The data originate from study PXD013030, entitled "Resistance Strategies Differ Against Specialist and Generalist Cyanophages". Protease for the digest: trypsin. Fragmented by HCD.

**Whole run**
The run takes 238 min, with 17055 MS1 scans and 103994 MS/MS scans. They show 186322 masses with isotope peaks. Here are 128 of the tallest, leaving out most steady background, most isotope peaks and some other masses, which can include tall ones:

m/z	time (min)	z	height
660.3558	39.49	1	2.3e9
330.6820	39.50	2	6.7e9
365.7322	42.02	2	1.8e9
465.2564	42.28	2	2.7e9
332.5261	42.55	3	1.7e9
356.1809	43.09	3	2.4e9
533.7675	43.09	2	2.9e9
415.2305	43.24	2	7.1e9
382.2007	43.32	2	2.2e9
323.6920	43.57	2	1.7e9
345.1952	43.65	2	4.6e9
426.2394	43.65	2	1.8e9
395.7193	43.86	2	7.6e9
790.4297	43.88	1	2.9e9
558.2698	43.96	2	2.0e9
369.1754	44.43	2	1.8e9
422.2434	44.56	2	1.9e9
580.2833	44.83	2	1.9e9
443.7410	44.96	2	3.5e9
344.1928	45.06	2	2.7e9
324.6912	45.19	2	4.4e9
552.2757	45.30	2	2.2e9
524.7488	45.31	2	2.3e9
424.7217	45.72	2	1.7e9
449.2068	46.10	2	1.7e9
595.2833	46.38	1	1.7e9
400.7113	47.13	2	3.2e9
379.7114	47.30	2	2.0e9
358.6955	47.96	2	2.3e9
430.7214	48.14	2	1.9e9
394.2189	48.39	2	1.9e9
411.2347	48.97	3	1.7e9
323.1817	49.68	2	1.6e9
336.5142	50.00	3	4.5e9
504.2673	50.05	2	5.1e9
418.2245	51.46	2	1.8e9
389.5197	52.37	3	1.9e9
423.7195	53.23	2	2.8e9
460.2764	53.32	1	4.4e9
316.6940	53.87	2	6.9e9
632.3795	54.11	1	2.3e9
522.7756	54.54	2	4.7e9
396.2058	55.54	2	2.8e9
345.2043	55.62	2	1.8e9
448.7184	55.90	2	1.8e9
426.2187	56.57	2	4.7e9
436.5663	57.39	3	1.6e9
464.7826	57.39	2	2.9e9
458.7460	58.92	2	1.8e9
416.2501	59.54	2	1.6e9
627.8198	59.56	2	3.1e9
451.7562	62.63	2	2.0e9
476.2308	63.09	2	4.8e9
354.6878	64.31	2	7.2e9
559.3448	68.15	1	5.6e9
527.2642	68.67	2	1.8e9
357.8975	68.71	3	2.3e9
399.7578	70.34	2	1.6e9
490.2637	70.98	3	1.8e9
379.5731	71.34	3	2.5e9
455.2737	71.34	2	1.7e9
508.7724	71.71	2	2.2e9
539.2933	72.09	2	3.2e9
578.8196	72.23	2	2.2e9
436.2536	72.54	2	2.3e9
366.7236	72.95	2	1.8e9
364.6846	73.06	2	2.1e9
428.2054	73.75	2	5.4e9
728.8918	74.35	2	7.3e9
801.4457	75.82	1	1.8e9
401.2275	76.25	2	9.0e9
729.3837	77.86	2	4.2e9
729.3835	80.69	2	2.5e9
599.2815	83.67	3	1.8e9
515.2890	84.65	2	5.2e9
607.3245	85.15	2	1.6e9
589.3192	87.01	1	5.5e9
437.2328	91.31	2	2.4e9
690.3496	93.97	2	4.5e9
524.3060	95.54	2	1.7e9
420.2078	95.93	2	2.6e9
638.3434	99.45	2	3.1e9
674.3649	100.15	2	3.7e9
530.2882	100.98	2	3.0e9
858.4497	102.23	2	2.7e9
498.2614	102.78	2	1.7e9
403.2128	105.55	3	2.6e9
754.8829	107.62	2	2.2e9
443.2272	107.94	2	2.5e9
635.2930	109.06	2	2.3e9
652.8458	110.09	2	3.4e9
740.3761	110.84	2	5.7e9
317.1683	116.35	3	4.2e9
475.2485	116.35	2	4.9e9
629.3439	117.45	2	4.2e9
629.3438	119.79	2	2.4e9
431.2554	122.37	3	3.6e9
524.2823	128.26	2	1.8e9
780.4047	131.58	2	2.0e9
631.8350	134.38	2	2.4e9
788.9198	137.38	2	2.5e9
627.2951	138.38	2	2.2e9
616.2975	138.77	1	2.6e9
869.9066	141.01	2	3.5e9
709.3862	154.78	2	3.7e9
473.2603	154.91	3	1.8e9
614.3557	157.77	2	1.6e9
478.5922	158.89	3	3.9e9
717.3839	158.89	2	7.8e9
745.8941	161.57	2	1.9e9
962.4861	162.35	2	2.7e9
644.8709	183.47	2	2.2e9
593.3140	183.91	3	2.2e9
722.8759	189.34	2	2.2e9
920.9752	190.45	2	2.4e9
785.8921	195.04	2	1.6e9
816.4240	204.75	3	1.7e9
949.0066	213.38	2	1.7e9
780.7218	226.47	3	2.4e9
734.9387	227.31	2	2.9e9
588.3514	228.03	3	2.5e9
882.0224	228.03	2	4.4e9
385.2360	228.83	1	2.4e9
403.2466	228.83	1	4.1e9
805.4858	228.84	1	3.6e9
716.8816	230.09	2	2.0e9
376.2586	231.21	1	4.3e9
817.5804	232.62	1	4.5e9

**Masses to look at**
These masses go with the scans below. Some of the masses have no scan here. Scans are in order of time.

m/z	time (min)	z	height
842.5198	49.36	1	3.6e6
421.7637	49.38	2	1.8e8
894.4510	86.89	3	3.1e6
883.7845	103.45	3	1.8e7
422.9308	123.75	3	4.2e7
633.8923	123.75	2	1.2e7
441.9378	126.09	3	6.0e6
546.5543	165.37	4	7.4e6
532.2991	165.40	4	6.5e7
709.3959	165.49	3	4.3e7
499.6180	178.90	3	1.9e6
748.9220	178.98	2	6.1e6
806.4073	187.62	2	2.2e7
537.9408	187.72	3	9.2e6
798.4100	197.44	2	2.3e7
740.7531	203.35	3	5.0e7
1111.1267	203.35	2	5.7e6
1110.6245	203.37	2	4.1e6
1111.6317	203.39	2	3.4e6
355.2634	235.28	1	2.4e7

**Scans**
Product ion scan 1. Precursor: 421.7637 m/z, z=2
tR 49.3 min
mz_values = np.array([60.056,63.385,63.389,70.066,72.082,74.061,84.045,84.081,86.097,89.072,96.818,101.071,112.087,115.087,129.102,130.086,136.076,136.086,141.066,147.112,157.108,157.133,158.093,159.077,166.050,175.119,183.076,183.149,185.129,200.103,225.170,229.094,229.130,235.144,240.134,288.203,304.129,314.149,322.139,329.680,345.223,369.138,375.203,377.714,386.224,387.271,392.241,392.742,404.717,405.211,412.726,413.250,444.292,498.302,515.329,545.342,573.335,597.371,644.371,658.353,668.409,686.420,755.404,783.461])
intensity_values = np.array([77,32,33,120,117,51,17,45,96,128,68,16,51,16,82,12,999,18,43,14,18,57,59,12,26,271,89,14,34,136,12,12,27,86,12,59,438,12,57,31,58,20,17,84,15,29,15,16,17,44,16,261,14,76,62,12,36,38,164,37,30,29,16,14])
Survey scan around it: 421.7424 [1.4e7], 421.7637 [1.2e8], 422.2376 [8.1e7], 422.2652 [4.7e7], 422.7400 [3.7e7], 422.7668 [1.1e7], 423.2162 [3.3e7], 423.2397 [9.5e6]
Best candidate: RLVEVAR (prob. 0.98)
Peak annotations:
m/z 175.119: y1 +R
m/z 345.223: y3 +VA
m/z 573.335: y5 +VE
m/z 686.420: y6 +L
m/z 498.302: b4
m/z 597.371: b5 +V
m/z 668.409: b6 +A
m/z 157.108: y1-18
m/z 158.093: y1-17
m/z 229.130: y2-17
m/z 413.250: parent-17(2+)
m/z 72.082: imm(V)
m/z 84.045: imm(E-18)
m/z 86.097: imm(L/I)
m/z 112.087: imm(R-17)

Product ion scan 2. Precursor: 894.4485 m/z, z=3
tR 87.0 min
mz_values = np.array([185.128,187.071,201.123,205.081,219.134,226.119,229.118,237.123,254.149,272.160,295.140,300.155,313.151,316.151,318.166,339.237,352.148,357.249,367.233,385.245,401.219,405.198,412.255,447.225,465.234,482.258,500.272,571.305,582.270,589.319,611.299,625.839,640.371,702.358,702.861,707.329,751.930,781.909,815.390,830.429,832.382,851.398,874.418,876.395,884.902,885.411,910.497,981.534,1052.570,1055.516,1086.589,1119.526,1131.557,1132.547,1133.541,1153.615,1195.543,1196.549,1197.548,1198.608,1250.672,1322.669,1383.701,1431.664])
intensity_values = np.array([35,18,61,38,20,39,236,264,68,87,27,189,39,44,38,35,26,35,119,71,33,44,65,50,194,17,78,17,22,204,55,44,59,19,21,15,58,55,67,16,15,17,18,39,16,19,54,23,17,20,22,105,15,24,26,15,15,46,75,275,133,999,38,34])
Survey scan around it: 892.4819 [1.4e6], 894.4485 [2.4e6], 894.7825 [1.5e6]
Best candidate: M[+15.9949]HPISPGSAPQPSQPTAAP[+15.9949]TAAAAPPAK (prob. 0.30)
Peak annotations:
m/z 412.255: y4
m/z 910.497: y10
m/z 981.534: y11 +A
m/z 1052.570: y12 +A
m/z 1153.615: y13 +T
m/z 1250.672: y14 +P
m/z 625.839: y14(2+)
m/z 781.909: y17(2+) +PSQ
m/z 582.270: b5
m/z 1119.526: b11
m/z 1431.664: b14 +PSQ
m/z 815.390: b16(2+) +PT
m/z 201.123: y2-17
m/z 876.395: b9-18
m/z 707.329: b14-18(2+)

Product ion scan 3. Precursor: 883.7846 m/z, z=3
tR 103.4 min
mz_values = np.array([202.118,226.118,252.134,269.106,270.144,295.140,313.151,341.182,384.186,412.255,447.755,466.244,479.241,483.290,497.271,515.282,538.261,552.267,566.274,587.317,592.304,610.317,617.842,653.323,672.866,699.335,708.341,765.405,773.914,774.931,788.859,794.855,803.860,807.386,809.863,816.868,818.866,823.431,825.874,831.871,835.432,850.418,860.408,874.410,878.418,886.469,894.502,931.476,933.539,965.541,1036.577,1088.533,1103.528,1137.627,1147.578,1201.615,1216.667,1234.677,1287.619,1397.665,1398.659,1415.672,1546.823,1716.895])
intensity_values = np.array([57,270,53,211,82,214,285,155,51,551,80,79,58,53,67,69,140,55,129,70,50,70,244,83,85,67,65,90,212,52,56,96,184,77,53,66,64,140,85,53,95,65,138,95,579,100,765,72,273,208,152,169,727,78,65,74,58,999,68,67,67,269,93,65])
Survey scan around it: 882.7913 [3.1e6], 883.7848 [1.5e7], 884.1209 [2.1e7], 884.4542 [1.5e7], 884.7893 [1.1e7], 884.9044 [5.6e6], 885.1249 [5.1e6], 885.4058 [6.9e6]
Best candidate: MHPISPGSAPQPSQPTAAPTAAAAPPAK (prob. 0.99)
Peak annotations:
m/z 412.255: y4
m/z 483.290: y5 +A
m/z 894.502: y10
m/z 447.755: y10(2+)
m/z 965.541: y11 +A
m/z 1036.577: y12 +A
m/z 1137.627: y13 +T
m/z 1234.677: y14 +P
m/z 617.842: y14(2+)
m/z 1546.823: y17 +PSQ
m/z 773.914: y17(2+)
m/z 886.469: y19(2+) +PQ
m/z 269.106: b2 +MH
m/z 479.241: b4 +PI
m/z 566.274: b5 +S
m/z 807.386: b8 +PGS
m/z 878.418: b9 +A
m/z 1103.528: b11 +PQ
m/z 552.267: b11(2+)
m/z 1287.619: b13 +PS
m/z 1415.672: b14 +Q
m/z 708.341: b14(2+)
m/z 1216.667: y14-18
m/z 672.866: y15-18(2+)
m/z 765.405: y17-17(2+)
m/z 860.408: b9-18
m/z 1397.665: b14-18
m/z 699.335: b14-18(2+)
m/z 850.418: a9
m/z 226.118: int. PQ
m/z 252.134: int. PTA-18
m/z 270.144: int. PTA
m/z 295.140: int. QPS-18
m/z 313.151: int. QPS
m/z 341.182: int. PTAA
m/z 384.186: int. SAPQ
m/z 538.261: int. PQPSQ
m/z 1398.659: b14-18 M+1

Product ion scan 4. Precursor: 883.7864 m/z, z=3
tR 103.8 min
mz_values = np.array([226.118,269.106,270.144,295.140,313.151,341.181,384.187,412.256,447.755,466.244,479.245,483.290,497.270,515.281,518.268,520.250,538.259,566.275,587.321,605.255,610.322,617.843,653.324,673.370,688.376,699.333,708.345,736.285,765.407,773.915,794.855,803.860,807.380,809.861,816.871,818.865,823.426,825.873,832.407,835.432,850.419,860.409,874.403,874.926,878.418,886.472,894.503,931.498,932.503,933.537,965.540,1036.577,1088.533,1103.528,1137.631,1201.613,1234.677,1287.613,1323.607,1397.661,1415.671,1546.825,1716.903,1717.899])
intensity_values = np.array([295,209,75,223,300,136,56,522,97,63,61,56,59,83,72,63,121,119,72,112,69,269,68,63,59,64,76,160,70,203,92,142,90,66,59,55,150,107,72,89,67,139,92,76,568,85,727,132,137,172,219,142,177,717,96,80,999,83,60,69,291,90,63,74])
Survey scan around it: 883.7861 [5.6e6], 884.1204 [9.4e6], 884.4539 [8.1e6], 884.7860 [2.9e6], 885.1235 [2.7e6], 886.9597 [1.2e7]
The same precursor as scan 3 and at about the same time. Shared peaks include that scan's y11, y12, y13, y14, y14(2+), y17, y17(2+) and y19(2+).
Best candidate: MHPISPGSAPQPSQPTAAPTAAAAPPAK (prob. 0.99)
Peak annotations:
m/z 412.256: y4
m/z 483.290: y5 +A
m/z 894.503: y10
m/z 447.755: y10(2+)
m/z 965.540: y11 +A
m/z 1036.577: y12 +A
m/z 1137.631: y13 +T
m/z 1234.677: y14 +P
m/z 617.843: y14(2+)
m/z 1546.825: y17 +PSQ
m/z 773.915: y17(2+)
m/z 886.472: y19(2+) +PQ
m/z 269.106: b2 +MH
m/z 479.245: b4 +PI
m/z 566.275: b5 +S
m/z 807.380: b8 +PGS
m/z 878.418: b9 +A
m/z 1103.528: b11 +PQ
m/z 1287.613: b13 +PS
m/z 1415.671: b14 +Q
m/z 708.345: b14(2+)
m/z 765.407: y17-17(2+)
m/z 860.409: b9-18
m/z 1397.661: b14-18
m/z 699.333: b14-18(2+)
m/z 850.419: a9
m/z 226.118: int. PQ
m/z 270.144: int. PTA
m/z 295.140: int. QPS-18
m/z 313.151: int. QPS
m/z 341.181: int. PTAA
m/z 384.187: int. SAPQ
m/z 538.259: int. PQPSQ

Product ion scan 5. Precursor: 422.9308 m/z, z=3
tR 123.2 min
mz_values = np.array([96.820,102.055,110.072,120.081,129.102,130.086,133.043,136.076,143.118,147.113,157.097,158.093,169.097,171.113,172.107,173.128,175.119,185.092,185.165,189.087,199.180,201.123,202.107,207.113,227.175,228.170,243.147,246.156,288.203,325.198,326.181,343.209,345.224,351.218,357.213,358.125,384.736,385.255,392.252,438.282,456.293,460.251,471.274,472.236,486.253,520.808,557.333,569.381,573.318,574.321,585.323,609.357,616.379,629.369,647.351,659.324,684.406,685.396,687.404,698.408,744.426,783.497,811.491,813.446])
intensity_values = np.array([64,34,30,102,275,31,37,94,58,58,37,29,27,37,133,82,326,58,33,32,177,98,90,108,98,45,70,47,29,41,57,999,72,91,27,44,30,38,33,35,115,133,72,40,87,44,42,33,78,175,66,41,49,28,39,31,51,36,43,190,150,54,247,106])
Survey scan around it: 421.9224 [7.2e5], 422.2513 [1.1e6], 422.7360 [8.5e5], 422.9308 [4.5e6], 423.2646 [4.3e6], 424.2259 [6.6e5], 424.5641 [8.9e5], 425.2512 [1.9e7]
Best candidate: LLVKEDIIPAR (prob. 0.99)
Peak annotations:
m/z 175.119: y1 +R
m/z 246.156: y2 +A
m/z 343.209: y3 +P
m/z 172.107: y3(2+)
m/z 456.293: y4 +I
m/z 569.381: y5 +I
m/z 684.406: y6 +D
m/z 813.446: y7 +E
m/z 471.274: y8(2+) +K
m/z 520.808: y9(2+) +V
m/z 227.175: b2 +LL
m/z 698.408: b6
m/z 811.491: b7 +I
m/z 158.093: y1-17
m/z 325.198: y3-18
m/z 326.181: y3-17
m/z 438.282: y4-18
m/z 199.180: a2
m/z 783.497: a7
m/z 169.097: int. PA
m/z 228.170: int. VK
m/z 357.213: int. VKE
m/z 486.253: int. KEDI
m/z 102.055: imm(E)

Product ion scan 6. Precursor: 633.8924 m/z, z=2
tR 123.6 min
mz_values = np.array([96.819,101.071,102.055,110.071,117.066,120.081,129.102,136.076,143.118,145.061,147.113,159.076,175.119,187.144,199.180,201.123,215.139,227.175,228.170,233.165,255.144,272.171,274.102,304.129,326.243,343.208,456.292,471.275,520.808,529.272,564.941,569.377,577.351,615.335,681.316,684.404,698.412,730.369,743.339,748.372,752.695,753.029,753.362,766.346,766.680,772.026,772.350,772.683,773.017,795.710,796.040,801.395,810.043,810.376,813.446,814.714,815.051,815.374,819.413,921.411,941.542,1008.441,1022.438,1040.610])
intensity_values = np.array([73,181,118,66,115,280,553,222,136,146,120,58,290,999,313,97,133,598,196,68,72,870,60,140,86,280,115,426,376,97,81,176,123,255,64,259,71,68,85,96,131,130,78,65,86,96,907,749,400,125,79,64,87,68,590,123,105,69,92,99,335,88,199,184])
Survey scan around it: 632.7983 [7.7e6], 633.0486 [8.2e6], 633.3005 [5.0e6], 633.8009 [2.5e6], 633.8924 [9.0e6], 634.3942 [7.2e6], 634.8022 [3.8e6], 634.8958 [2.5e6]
Same neutral mass as scan 5, at another charge and at about the same time. Shared peaks include that scan's y1, y3, y4, y5, y6, y7, y8(2+) and y9(2+).
Best candidate: LLVKEDIIPAR (prob. 0.95)
Peak annotations:
m/z 175.119: y1 +R
m/z 343.208: y3 +PA
m/z 456.292: y4 +I
m/z 569.377: y5 +I
m/z 684.404: y6 +D
m/z 813.446: y7 +E
m/z 941.542: y8 +K
m/z 471.275: y8(2+)
m/z 1040.610: y9 +V
m/z 520.808: y9(2+)
m/z 577.351: y10(2+) +L
m/z 227.175: b2 +LL
m/z 326.243: b3 +V
m/z 698.412: b6 +KED
m/z 199.180: a2
m/z 102.055: imm(E)

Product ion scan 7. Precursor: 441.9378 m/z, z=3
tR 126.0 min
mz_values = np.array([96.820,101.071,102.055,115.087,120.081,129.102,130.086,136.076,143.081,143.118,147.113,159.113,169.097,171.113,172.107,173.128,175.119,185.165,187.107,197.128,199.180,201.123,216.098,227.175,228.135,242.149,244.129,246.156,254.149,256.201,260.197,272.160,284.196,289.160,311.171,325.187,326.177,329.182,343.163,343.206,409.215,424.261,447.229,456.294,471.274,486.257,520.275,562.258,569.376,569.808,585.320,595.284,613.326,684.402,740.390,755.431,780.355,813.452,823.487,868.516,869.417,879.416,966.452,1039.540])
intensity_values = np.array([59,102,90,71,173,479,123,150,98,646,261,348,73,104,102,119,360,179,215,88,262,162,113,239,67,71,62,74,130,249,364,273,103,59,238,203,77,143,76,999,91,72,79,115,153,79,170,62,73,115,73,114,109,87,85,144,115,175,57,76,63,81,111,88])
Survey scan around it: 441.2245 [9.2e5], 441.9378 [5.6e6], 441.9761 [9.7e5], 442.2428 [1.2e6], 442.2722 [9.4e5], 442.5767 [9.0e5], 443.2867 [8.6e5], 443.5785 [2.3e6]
Against scan 5, this peptide measures about 57.02 Da heavier. Shared peaks include scan 5's y2, y3, y3(2+), y4, y5, y6, y7 and y8(2+). Shifted by that mass: that scan's b2 to 284.196, b6 to 755.431, b7 to 868.516.
Best candidate: [+57.0215]-LLVKEDIIPAR (prob. 0.85)
Peak annotations:
m/z 175.119: y1 +R
m/z 246.156: y2 +A
m/z 343.206: y3 +P
m/z 172.107: y3(2+)
m/z 456.294: y4 +I
m/z 569.376: y5 +I
m/z 684.402: y6 +D
m/z 813.452: y7 +E
m/z 471.274: y8(2+) +K
m/z 171.113: b1 +[+57.0215]-L
m/z 284.196: b2 +L
m/z 755.431: b6
m/z 868.516: b7 +I
m/z 326.177: y3-17
m/z 143.118: a1
m/z 256.201: a2
m/z 486.257: int. KEDI
m/z 102.055: imm(E)

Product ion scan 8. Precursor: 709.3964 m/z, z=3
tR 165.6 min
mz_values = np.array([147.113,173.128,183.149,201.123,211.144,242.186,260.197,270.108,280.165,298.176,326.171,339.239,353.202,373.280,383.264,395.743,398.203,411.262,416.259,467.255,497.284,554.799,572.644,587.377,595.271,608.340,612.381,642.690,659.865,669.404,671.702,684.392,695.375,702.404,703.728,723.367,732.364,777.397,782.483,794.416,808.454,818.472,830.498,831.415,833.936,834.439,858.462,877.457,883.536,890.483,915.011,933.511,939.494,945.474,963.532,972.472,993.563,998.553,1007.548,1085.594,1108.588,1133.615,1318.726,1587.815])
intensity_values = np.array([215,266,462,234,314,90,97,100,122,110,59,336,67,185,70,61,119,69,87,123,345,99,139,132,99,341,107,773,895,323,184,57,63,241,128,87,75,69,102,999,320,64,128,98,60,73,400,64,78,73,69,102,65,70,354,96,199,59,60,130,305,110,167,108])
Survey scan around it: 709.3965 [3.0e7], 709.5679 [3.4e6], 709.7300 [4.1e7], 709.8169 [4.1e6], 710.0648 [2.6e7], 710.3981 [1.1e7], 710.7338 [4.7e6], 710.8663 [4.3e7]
Best candidate: LSPIKPGDPIDYKDVDLLK (prob. 0.99)
Peak annotations:
m/z 147.113: y1 +K
m/z 260.197: y2 +L
m/z 373.280: y3 +L
m/z 587.377: y5 +VD
m/z 702.404: y6 +D
m/z 830.498: y7 +K
m/z 993.563: y8 +Y
m/z 497.284: y8(2+)
m/z 1108.588: y9 +D
m/z 554.799: y9(2+)
m/z 1318.726: y11 +PI
m/z 659.865: y11(2+)
m/z 1587.815: y14 +PGD
m/z 794.416: y14(2+)
m/z 858.462: y15(2+) +K
m/z 915.011: y16(2+) +I
m/z 963.532: y17(2+) +P
m/z 642.690: y17(3+)
m/z 671.702: y18(3+) +S
m/z 201.123: b2 +LS
m/z 298.176: b3 +P
m/z 411.262: b4 +I
m/z 808.454: b8
m/z 1133.615: b11 +PID
m/z 877.457: b16(2+)
m/z 242.186: y2-18
m/z 684.392: y6-18
m/z 280.165: b3-18
m/z 173.128: a2
m/z 383.264: a4
m/z 703.728: parent-17(3+)
m/z 183.149: int. PI-28
m/z 211.144: int. PI
m/z 270.108: int. PGD
m/z 326.171: int. DPI
m/z 339.239: int. PIK
m/z 398.203: int. KPGD
m/z 595.271: int. PGDPID
m/z 608.340: int. PIKPGD

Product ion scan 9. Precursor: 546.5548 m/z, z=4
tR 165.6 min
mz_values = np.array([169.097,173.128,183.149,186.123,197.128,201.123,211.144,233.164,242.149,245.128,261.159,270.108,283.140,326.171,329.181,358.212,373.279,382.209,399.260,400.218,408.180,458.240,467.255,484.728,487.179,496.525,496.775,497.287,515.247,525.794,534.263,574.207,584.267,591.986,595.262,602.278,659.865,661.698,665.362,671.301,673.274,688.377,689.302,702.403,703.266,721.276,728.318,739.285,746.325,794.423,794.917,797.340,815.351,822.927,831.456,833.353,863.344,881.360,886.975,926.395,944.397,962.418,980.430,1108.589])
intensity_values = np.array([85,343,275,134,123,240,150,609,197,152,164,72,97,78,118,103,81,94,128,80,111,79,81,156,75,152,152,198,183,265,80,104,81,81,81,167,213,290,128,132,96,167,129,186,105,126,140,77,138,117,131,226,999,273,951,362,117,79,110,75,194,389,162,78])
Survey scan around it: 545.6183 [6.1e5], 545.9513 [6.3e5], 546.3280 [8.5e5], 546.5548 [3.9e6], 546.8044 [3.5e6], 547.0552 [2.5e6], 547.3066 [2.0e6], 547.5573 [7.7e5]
Best candidate: LSPIKPGD[+57.0215]PIDYKDVDLLK (prob. 0.20); or LSPIK[+57.0215]PGDPIDYKDVDLLK (prob. 0.10); or LSPIKPGDPIDYK[+57.0215]DVDLLK (prob. 0.05)
Peak annotations (first sequence):
m/z 373.279: y3 +LLK
m/z 702.403: y6 +DVD
m/z 497.287: y8(2+) +YK
m/z 1108.589: y9 +D
m/z 659.865: y11(2+) +PI
m/z 822.927: y14(2+) +PGD[+57.0215]
m/z 886.975: y15(2+) +K
m/z 661.698: y17(3+) +PI
m/z 496.525: y17(4+)
m/z 201.123: b2 +LS
m/z 173.128: a2
m/z 496.775: y17(4+) M+1

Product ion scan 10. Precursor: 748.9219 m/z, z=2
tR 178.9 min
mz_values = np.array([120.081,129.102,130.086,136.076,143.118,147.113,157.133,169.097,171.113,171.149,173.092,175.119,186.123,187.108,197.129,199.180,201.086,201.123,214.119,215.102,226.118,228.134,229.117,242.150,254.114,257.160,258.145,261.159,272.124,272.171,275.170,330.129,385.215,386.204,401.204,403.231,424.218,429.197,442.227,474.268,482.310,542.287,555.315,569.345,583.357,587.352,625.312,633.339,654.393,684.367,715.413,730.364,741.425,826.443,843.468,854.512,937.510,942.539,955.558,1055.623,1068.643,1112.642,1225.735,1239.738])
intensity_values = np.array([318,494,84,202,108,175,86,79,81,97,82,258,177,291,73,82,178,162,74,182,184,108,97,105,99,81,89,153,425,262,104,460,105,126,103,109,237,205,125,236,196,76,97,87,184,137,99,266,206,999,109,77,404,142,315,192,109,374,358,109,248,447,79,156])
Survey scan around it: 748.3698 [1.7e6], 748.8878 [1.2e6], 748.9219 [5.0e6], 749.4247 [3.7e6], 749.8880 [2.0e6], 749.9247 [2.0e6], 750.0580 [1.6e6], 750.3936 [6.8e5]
Best candidate: EAALGLVQQLAQQK (prob. 0.99)
Peak annotations:
m/z 147.113: y1 +K
m/z 275.170: y2 +Q
m/z 403.231: y3 +Q
m/z 474.268: y4 +A
m/z 587.352: y5 +L
m/z 715.413: y6 +Q
m/z 843.468: y7 +Q
m/z 942.539: y8 +V
m/z 1055.623: y9 +L
m/z 1112.642: y10 +G
m/z 1225.735: y11 +L
m/z 201.086: b2 +EA
m/z 272.124: b3 +A
m/z 442.227: b5 +LG
m/z 555.315: b6 +L
m/z 129.102: y1-18
m/z 130.086: y1-17
m/z 257.160: y2-18
m/z 258.145: y2-17
m/z 386.204: y3-17
m/z 826.443: y7-17
m/z 254.114: b3-18
m/z 424.218: b5-18
m/z 173.092: a2
m/z 242.150: int. ALG

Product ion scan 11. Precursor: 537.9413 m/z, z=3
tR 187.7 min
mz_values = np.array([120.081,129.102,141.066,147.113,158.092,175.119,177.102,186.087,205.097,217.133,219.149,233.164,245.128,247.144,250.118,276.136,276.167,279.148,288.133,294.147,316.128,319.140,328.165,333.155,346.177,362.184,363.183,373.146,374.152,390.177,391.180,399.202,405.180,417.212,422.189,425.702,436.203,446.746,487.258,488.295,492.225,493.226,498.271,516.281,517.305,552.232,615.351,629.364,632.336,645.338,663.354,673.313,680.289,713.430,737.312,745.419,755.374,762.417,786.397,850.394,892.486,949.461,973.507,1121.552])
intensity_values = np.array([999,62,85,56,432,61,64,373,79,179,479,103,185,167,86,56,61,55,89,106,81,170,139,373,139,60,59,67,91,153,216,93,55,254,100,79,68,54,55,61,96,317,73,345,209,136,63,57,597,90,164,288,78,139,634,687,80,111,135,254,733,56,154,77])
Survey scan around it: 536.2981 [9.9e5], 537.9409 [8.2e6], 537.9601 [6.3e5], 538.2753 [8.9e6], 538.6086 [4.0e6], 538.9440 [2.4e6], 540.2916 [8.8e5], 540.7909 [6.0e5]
Best candidate: VFPFTAVIGQEEM[+15.9949]K (prob. 0.99)
Peak annotations:
m/z 147.113: y1 +K
m/z 294.147: y2 +M[+15.9949]
m/z 552.232: y4 +EE
m/z 680.289: y5 +Q
m/z 737.312: y6 +G
m/z 850.394: y7 +I
m/z 425.702: y7(2+)
m/z 949.461: y8 +V
m/z 1121.552: y10 +TA
m/z 247.144: b2 +VF
m/z 663.354: b6
m/z 762.417: b7 +V
m/z 129.102: y1-18
m/z 276.136: y2-18
m/z 405.180: y3-18
m/z 673.313: y6-64
m/z 786.397: y7-64
m/z 645.338: b6-18
m/z 219.149: a2
m/z 328.165: int. PFT-18
m/z 346.177: int. PFT
m/z 417.212: int. PFTA
m/z 516.281: int. PFTAV
m/z 629.364: int. PFTAVI
m/z 120.081: imm(F)

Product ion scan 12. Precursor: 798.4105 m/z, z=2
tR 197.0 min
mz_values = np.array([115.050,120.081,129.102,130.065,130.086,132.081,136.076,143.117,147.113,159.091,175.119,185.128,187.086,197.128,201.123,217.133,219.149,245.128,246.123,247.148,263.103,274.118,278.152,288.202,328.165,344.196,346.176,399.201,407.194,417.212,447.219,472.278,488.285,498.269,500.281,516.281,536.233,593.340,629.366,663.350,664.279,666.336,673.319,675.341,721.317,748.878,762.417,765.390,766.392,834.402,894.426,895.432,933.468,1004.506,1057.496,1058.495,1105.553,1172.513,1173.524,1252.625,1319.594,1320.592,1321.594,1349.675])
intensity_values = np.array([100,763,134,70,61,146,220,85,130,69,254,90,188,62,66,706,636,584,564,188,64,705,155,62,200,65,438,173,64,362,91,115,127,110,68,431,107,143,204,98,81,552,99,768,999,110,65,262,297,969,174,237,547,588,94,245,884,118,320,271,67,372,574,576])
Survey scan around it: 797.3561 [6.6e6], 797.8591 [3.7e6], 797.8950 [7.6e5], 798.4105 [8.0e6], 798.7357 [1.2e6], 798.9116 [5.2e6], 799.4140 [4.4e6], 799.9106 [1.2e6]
Against scan 11, this peptide measures about 16.00 Da lighter. The peaks in common include that scan's b6, b7 and y1. Shifted by that mass: that scan's y2 to 278.152, y4 to 536.233, y6 to 721.317, y7 to 834.402, y8 to 933.468.
Best candidate: VFPFTAVIGQEEMK (prob. 0.99)
Peak annotations:
m/z 147.113: y1 +K
m/z 278.152: y2 +M
m/z 407.194: y3 +E
m/z 536.233: y4 +E
m/z 721.317: y6 +GQ
m/z 834.402: y7 +I
m/z 933.468: y8 +V
m/z 1004.506: y9 +A
m/z 1105.553: y10 +T
m/z 1252.625: y11 +F
m/z 1349.675: y12 +P
m/z 675.341: y12(2+)
m/z 748.878: y13(2+) +F
m/z 344.196: b3 +VFP
m/z 663.350: b6 +FTA
m/z 762.417: b7 +V
m/z 129.102: y1-18
m/z 130.086: y1-17
m/z 666.336: y12-18(2+)
m/z 219.149: a2
m/z 217.133: int. FP-28
m/z 245.128: int. FP
m/z 328.165: int. PFT-18
m/z 346.176: int. PFT
m/z 417.212: int. PFTA
m/z 516.281: int. PFTAV
m/z 629.366: int. PFTAVI
m/z 120.081: imm(F)
Likely co-fragmented peptide: SWFDYEGDSFALR, 2+, precursor 796.85. Ions: y1 175.119, b2 274.118, y2 288.202, y5 593.340, y7 765.390, y8 894.426, y9 1057.496, y10 1172.513, y11 1319.594

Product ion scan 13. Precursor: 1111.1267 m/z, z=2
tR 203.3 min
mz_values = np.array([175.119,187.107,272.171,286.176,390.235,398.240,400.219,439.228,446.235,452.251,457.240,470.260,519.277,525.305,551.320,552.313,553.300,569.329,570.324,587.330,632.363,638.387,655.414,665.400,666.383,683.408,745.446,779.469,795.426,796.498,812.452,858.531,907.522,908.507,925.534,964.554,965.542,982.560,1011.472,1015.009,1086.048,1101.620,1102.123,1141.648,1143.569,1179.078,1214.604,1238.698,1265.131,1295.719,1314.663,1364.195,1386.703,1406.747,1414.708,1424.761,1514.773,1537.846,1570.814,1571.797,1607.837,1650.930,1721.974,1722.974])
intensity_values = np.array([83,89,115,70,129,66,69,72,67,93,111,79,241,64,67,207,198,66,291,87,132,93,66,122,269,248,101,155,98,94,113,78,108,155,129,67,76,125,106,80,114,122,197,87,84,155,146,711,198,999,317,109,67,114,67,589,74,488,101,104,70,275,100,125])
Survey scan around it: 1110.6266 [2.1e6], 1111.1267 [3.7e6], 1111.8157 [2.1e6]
Best candidate: IGLNTALLEGPPGELLIEKDK as its M+1 isotope (prob. 0.99)
Peak annotations:
m/z 390.235: y3 +KDK
m/z 519.277: y4 +E
m/z 632.363: y5 +I
m/z 745.446: y6 +L
m/z 858.531: y7 +L
m/z 1141.648: y10 +PGE
m/z 1238.698: y11 +P
m/z 1295.719: y12 +G
m/z 1424.761: y13 +E
m/z 1537.846: y14 +L
m/z 1650.930: y15 +L
m/z 1721.974: y16 +A
m/z 398.240: b4
m/z 570.324: b6 +TA
m/z 683.408: b7 +L
m/z 796.498: b8 +L
m/z 925.534: b9 +E
m/z 982.560: b10 +G
m/z 1406.747: y13-18
m/z 552.313: b6-18
m/z 553.300: b6-17
m/z 665.400: b7-18
m/z 666.383: b7-17
m/z 779.469: b8-17
m/z 907.522: b9-18
m/z 908.507: b9-17
m/z 964.554: b10-18
m/z 655.414: a7
m/z 1101.620: parent-18(2+)
m/z 1102.123: parent-17(2+)
m/z 286.176: int. TAL
m/z 400.219: int. LNTA
m/z 1722.974: y16 M+1

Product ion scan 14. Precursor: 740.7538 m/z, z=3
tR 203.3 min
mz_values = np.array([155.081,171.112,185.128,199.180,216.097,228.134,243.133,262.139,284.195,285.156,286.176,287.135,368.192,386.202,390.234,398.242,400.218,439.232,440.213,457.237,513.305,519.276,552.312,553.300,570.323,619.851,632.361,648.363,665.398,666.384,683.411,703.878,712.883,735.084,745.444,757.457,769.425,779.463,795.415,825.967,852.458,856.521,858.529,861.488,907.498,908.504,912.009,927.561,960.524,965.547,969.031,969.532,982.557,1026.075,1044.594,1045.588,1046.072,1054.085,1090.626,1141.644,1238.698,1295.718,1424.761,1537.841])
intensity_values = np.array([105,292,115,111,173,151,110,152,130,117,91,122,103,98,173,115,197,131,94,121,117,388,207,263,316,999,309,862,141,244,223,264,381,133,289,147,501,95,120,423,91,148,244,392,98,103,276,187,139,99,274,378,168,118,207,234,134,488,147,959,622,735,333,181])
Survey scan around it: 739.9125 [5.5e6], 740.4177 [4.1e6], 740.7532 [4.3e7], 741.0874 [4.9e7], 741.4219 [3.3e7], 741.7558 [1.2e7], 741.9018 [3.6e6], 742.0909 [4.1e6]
Best candidate: IGLNTALLEGPPGELLIEKDK (prob. 0.99)
Peak annotations:
m/z 262.139: y2 +DK
m/z 390.234: y3 +K
m/z 519.276: y4 +E
m/z 632.361: y5 +I
m/z 745.444: y6 +L
m/z 858.529: y7 +L
m/z 1044.594: y9 +GE
m/z 1141.644: y10 +P
m/z 1238.698: y11 +P
m/z 619.851: y11(2+)
m/z 1295.718: y12 +G
m/z 648.363: y12(2+)
m/z 1424.761: y13 +E
m/z 712.883: y13(2+)
m/z 1537.841: y14 +L
m/z 769.425: y14(2+)
m/z 825.967: y15(2+) +L
m/z 861.488: y16(2+) +A
m/z 912.009: y17(2+) +T
m/z 969.031: y18(2+) +N
m/z 1054.085: y20(2+) +GL
m/z 171.112: b2 +IG
m/z 284.195: b3 +L
m/z 398.242: b4 +N
m/z 570.323: b6 +TA
m/z 683.411: b7 +L
m/z 982.557: b10 +LEG
m/z 703.878: y13-18(2+)
m/z 960.524: y18-17(2+)
m/z 552.312: b6-18
m/z 553.300: b6-17
m/z 665.398: b7-18
m/z 666.384: b7-17
m/z 779.463: b8-17
m/z 908.504: b9-17
m/z 735.084: parent-17(3+)
m/z 155.081: int. GP
m/z 185.128: int. AL
m/z 216.097: int. NT
m/z 228.134: int. LN
m/z 243.133: int. LE
m/z 285.156: int. GLN
m/z 286.176: int. TAL
m/z 287.135: int. NTA
m/z 386.202: int. GLNT
m/z 400.218: int. LNTA
m/z 969.532: y18(2+) M+1

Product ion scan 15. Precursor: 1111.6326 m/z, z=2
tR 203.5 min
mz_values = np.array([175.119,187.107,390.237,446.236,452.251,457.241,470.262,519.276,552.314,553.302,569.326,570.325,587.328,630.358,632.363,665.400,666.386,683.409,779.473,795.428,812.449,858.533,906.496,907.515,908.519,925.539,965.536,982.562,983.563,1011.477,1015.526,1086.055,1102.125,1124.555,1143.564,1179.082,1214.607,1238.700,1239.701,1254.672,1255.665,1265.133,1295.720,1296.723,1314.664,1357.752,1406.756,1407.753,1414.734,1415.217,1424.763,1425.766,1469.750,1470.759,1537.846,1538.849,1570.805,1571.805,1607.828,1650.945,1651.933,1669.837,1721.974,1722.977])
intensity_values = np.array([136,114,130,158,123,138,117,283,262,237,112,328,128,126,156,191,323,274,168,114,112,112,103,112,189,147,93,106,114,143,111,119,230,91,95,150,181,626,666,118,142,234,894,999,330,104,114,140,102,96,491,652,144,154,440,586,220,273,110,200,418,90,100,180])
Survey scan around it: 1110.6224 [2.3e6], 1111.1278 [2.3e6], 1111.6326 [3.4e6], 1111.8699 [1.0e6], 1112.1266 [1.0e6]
Best candidate: IGLNTALLEGPPGELLIEKDK as its M+2 isotope (prob. 0.99)
Peak annotations:
m/z 390.237: y3 +KDK
m/z 519.276: y4 +E
m/z 632.363: y5 +I
m/z 858.533: y7 +LL
m/z 1238.700: y11
m/z 1295.720: y12 +G
m/z 1424.763: y13 +E
m/z 1537.846: y14 +L
m/z 1650.945: y15 +L
m/z 1721.974: y16 +A
m/z 570.325: b6
m/z 683.409: b7 +L
m/z 925.539: b9 +LE
m/z 982.562: b10 +G
m/z 1406.756: y13-18
m/z 1407.753: y13-17
m/z 552.314: b6-18
m/z 553.302: b6-17
m/z 665.400: b7-18
m/z 666.386: b7-17
m/z 779.473: b8-17
m/z 907.515: b9-18
m/z 908.519: b9-17
m/z 965.536: b10-17
m/z 1102.125: parent-17(2+)
m/z 983.563: b10 M+1
m/z 1239.701: y11 M+1
m/z 1296.723: y12 M+1
m/z 1425.766: y13 M+1
m/z 1538.849: y14 M+1
m/z 1722.977: y16 M+1

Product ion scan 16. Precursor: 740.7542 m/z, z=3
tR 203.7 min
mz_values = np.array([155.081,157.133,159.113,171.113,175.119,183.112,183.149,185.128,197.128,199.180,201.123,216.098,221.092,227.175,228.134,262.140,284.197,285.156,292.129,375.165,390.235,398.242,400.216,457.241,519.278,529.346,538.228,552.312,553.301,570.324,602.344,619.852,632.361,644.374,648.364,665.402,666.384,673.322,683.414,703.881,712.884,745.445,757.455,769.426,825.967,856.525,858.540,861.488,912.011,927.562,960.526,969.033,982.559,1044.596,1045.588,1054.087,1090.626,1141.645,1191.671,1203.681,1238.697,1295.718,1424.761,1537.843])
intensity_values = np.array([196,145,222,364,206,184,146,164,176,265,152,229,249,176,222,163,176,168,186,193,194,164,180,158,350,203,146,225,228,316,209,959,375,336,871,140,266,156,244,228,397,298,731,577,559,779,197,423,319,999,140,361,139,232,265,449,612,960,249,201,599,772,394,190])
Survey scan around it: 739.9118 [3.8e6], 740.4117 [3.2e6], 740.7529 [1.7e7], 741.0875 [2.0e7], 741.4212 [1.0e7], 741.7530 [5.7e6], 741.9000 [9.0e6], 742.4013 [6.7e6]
Same precursor as scan 14 and at about the same time. Recurring here: that scan's y13(2+), y14, y14(2+), y15(2+), y16(2+), y17(2+), y18(2+) and y20(2+).
Best candidate: IGLNTALLEGPPGELLIEKDK (prob. 0.99)
Peak annotations:
m/z 262.140: y2 +DK
m/z 390.235: y3 +K
m/z 519.278: y4 +E
m/z 632.361: y5 +I
m/z 745.445: y6 +L
m/z 1044.596: y9 +GEL
m/z 1141.645: y10 +P
m/z 1238.697: y11 +P
m/z 619.852: y11(2+)
m/z 1295.718: y12 +G
m/z 648.364: y12(2+)
m/z 1424.761: y13 +E
m/z 712.884: y13(2+)
m/z 1537.843: y14 +L
m/z 769.426: y14(2+)
m/z 825.967: y15(2+) +L
m/z 861.488: y16(2+) +A
m/z 912.011: y17(2+) +T
m/z 969.033: y18(2+) +N
m/z 1054.087: y20(2+) +GL
m/z 171.113: b2 +IG
m/z 284.197: b3 +L
m/z 398.242: b4 +N
m/z 570.324: b6 +TA
m/z 683.414: b7 +L
m/z 982.559: b10 +LEG
m/z 703.881: y13-18(2+)
m/z 960.526: y18-17(2+)
m/z 552.312: b6-18
m/z 553.301: b6-17
m/z 665.402: b7-18
m/z 666.384: b7-17
m/z 155.081: int. GP
m/z 157.133: int. AL-28
m/z 185.128: int. AL
m/z 199.180: int. LL-28
m/z 216.098: int. NT
m/z 227.175: int. LL
m/z 228.134: int. LN
m/z 285.156: int. GLN
m/z 400.216: int. LNTA

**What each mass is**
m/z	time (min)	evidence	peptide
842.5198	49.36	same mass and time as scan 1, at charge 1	RLVEVAR
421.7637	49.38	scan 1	RLVEVAR
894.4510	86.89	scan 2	M[+15.9949]HPISPGSAPQPSQPTAAP[+15.9949]TAAAAPPAK (only a guess)
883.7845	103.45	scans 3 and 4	MHPISPGSAPQPSQPTAAPTAAAAPPAK
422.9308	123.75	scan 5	LLVKEDIIPAR
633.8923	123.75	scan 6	LLVKEDIIPAR
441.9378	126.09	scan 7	[+57.0215]-LLVKEDIIPAR
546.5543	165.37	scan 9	LSPIKPGD[+57.0215]PIDYKDVDLLK (only a guess)
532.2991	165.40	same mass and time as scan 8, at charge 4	LSPIKPGDPIDYKDVDLLK
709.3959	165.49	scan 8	LSPIKPGDPIDYKDVDLLK
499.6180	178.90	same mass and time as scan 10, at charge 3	EAALGLVQQLAQQK
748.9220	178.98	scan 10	EAALGLVQQLAQQK
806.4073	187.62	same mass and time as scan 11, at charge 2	VFPFTAVIGQEEM[+15.9949]K
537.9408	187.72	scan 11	VFPFTAVIGQEEM[+15.9949]K
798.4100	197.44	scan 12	VFPFTAVIGQEEMK
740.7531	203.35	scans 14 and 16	IGLNTALLEGPPGELLIEKDK
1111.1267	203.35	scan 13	IGLNTALLEGPPGELLIEKDK as its M+1 isotope
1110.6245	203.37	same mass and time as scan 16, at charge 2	IGLNTALLEGPPGELLIEKDK
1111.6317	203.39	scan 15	IGLNTALLEGPPGELLIEKDK as its M+2 isotope
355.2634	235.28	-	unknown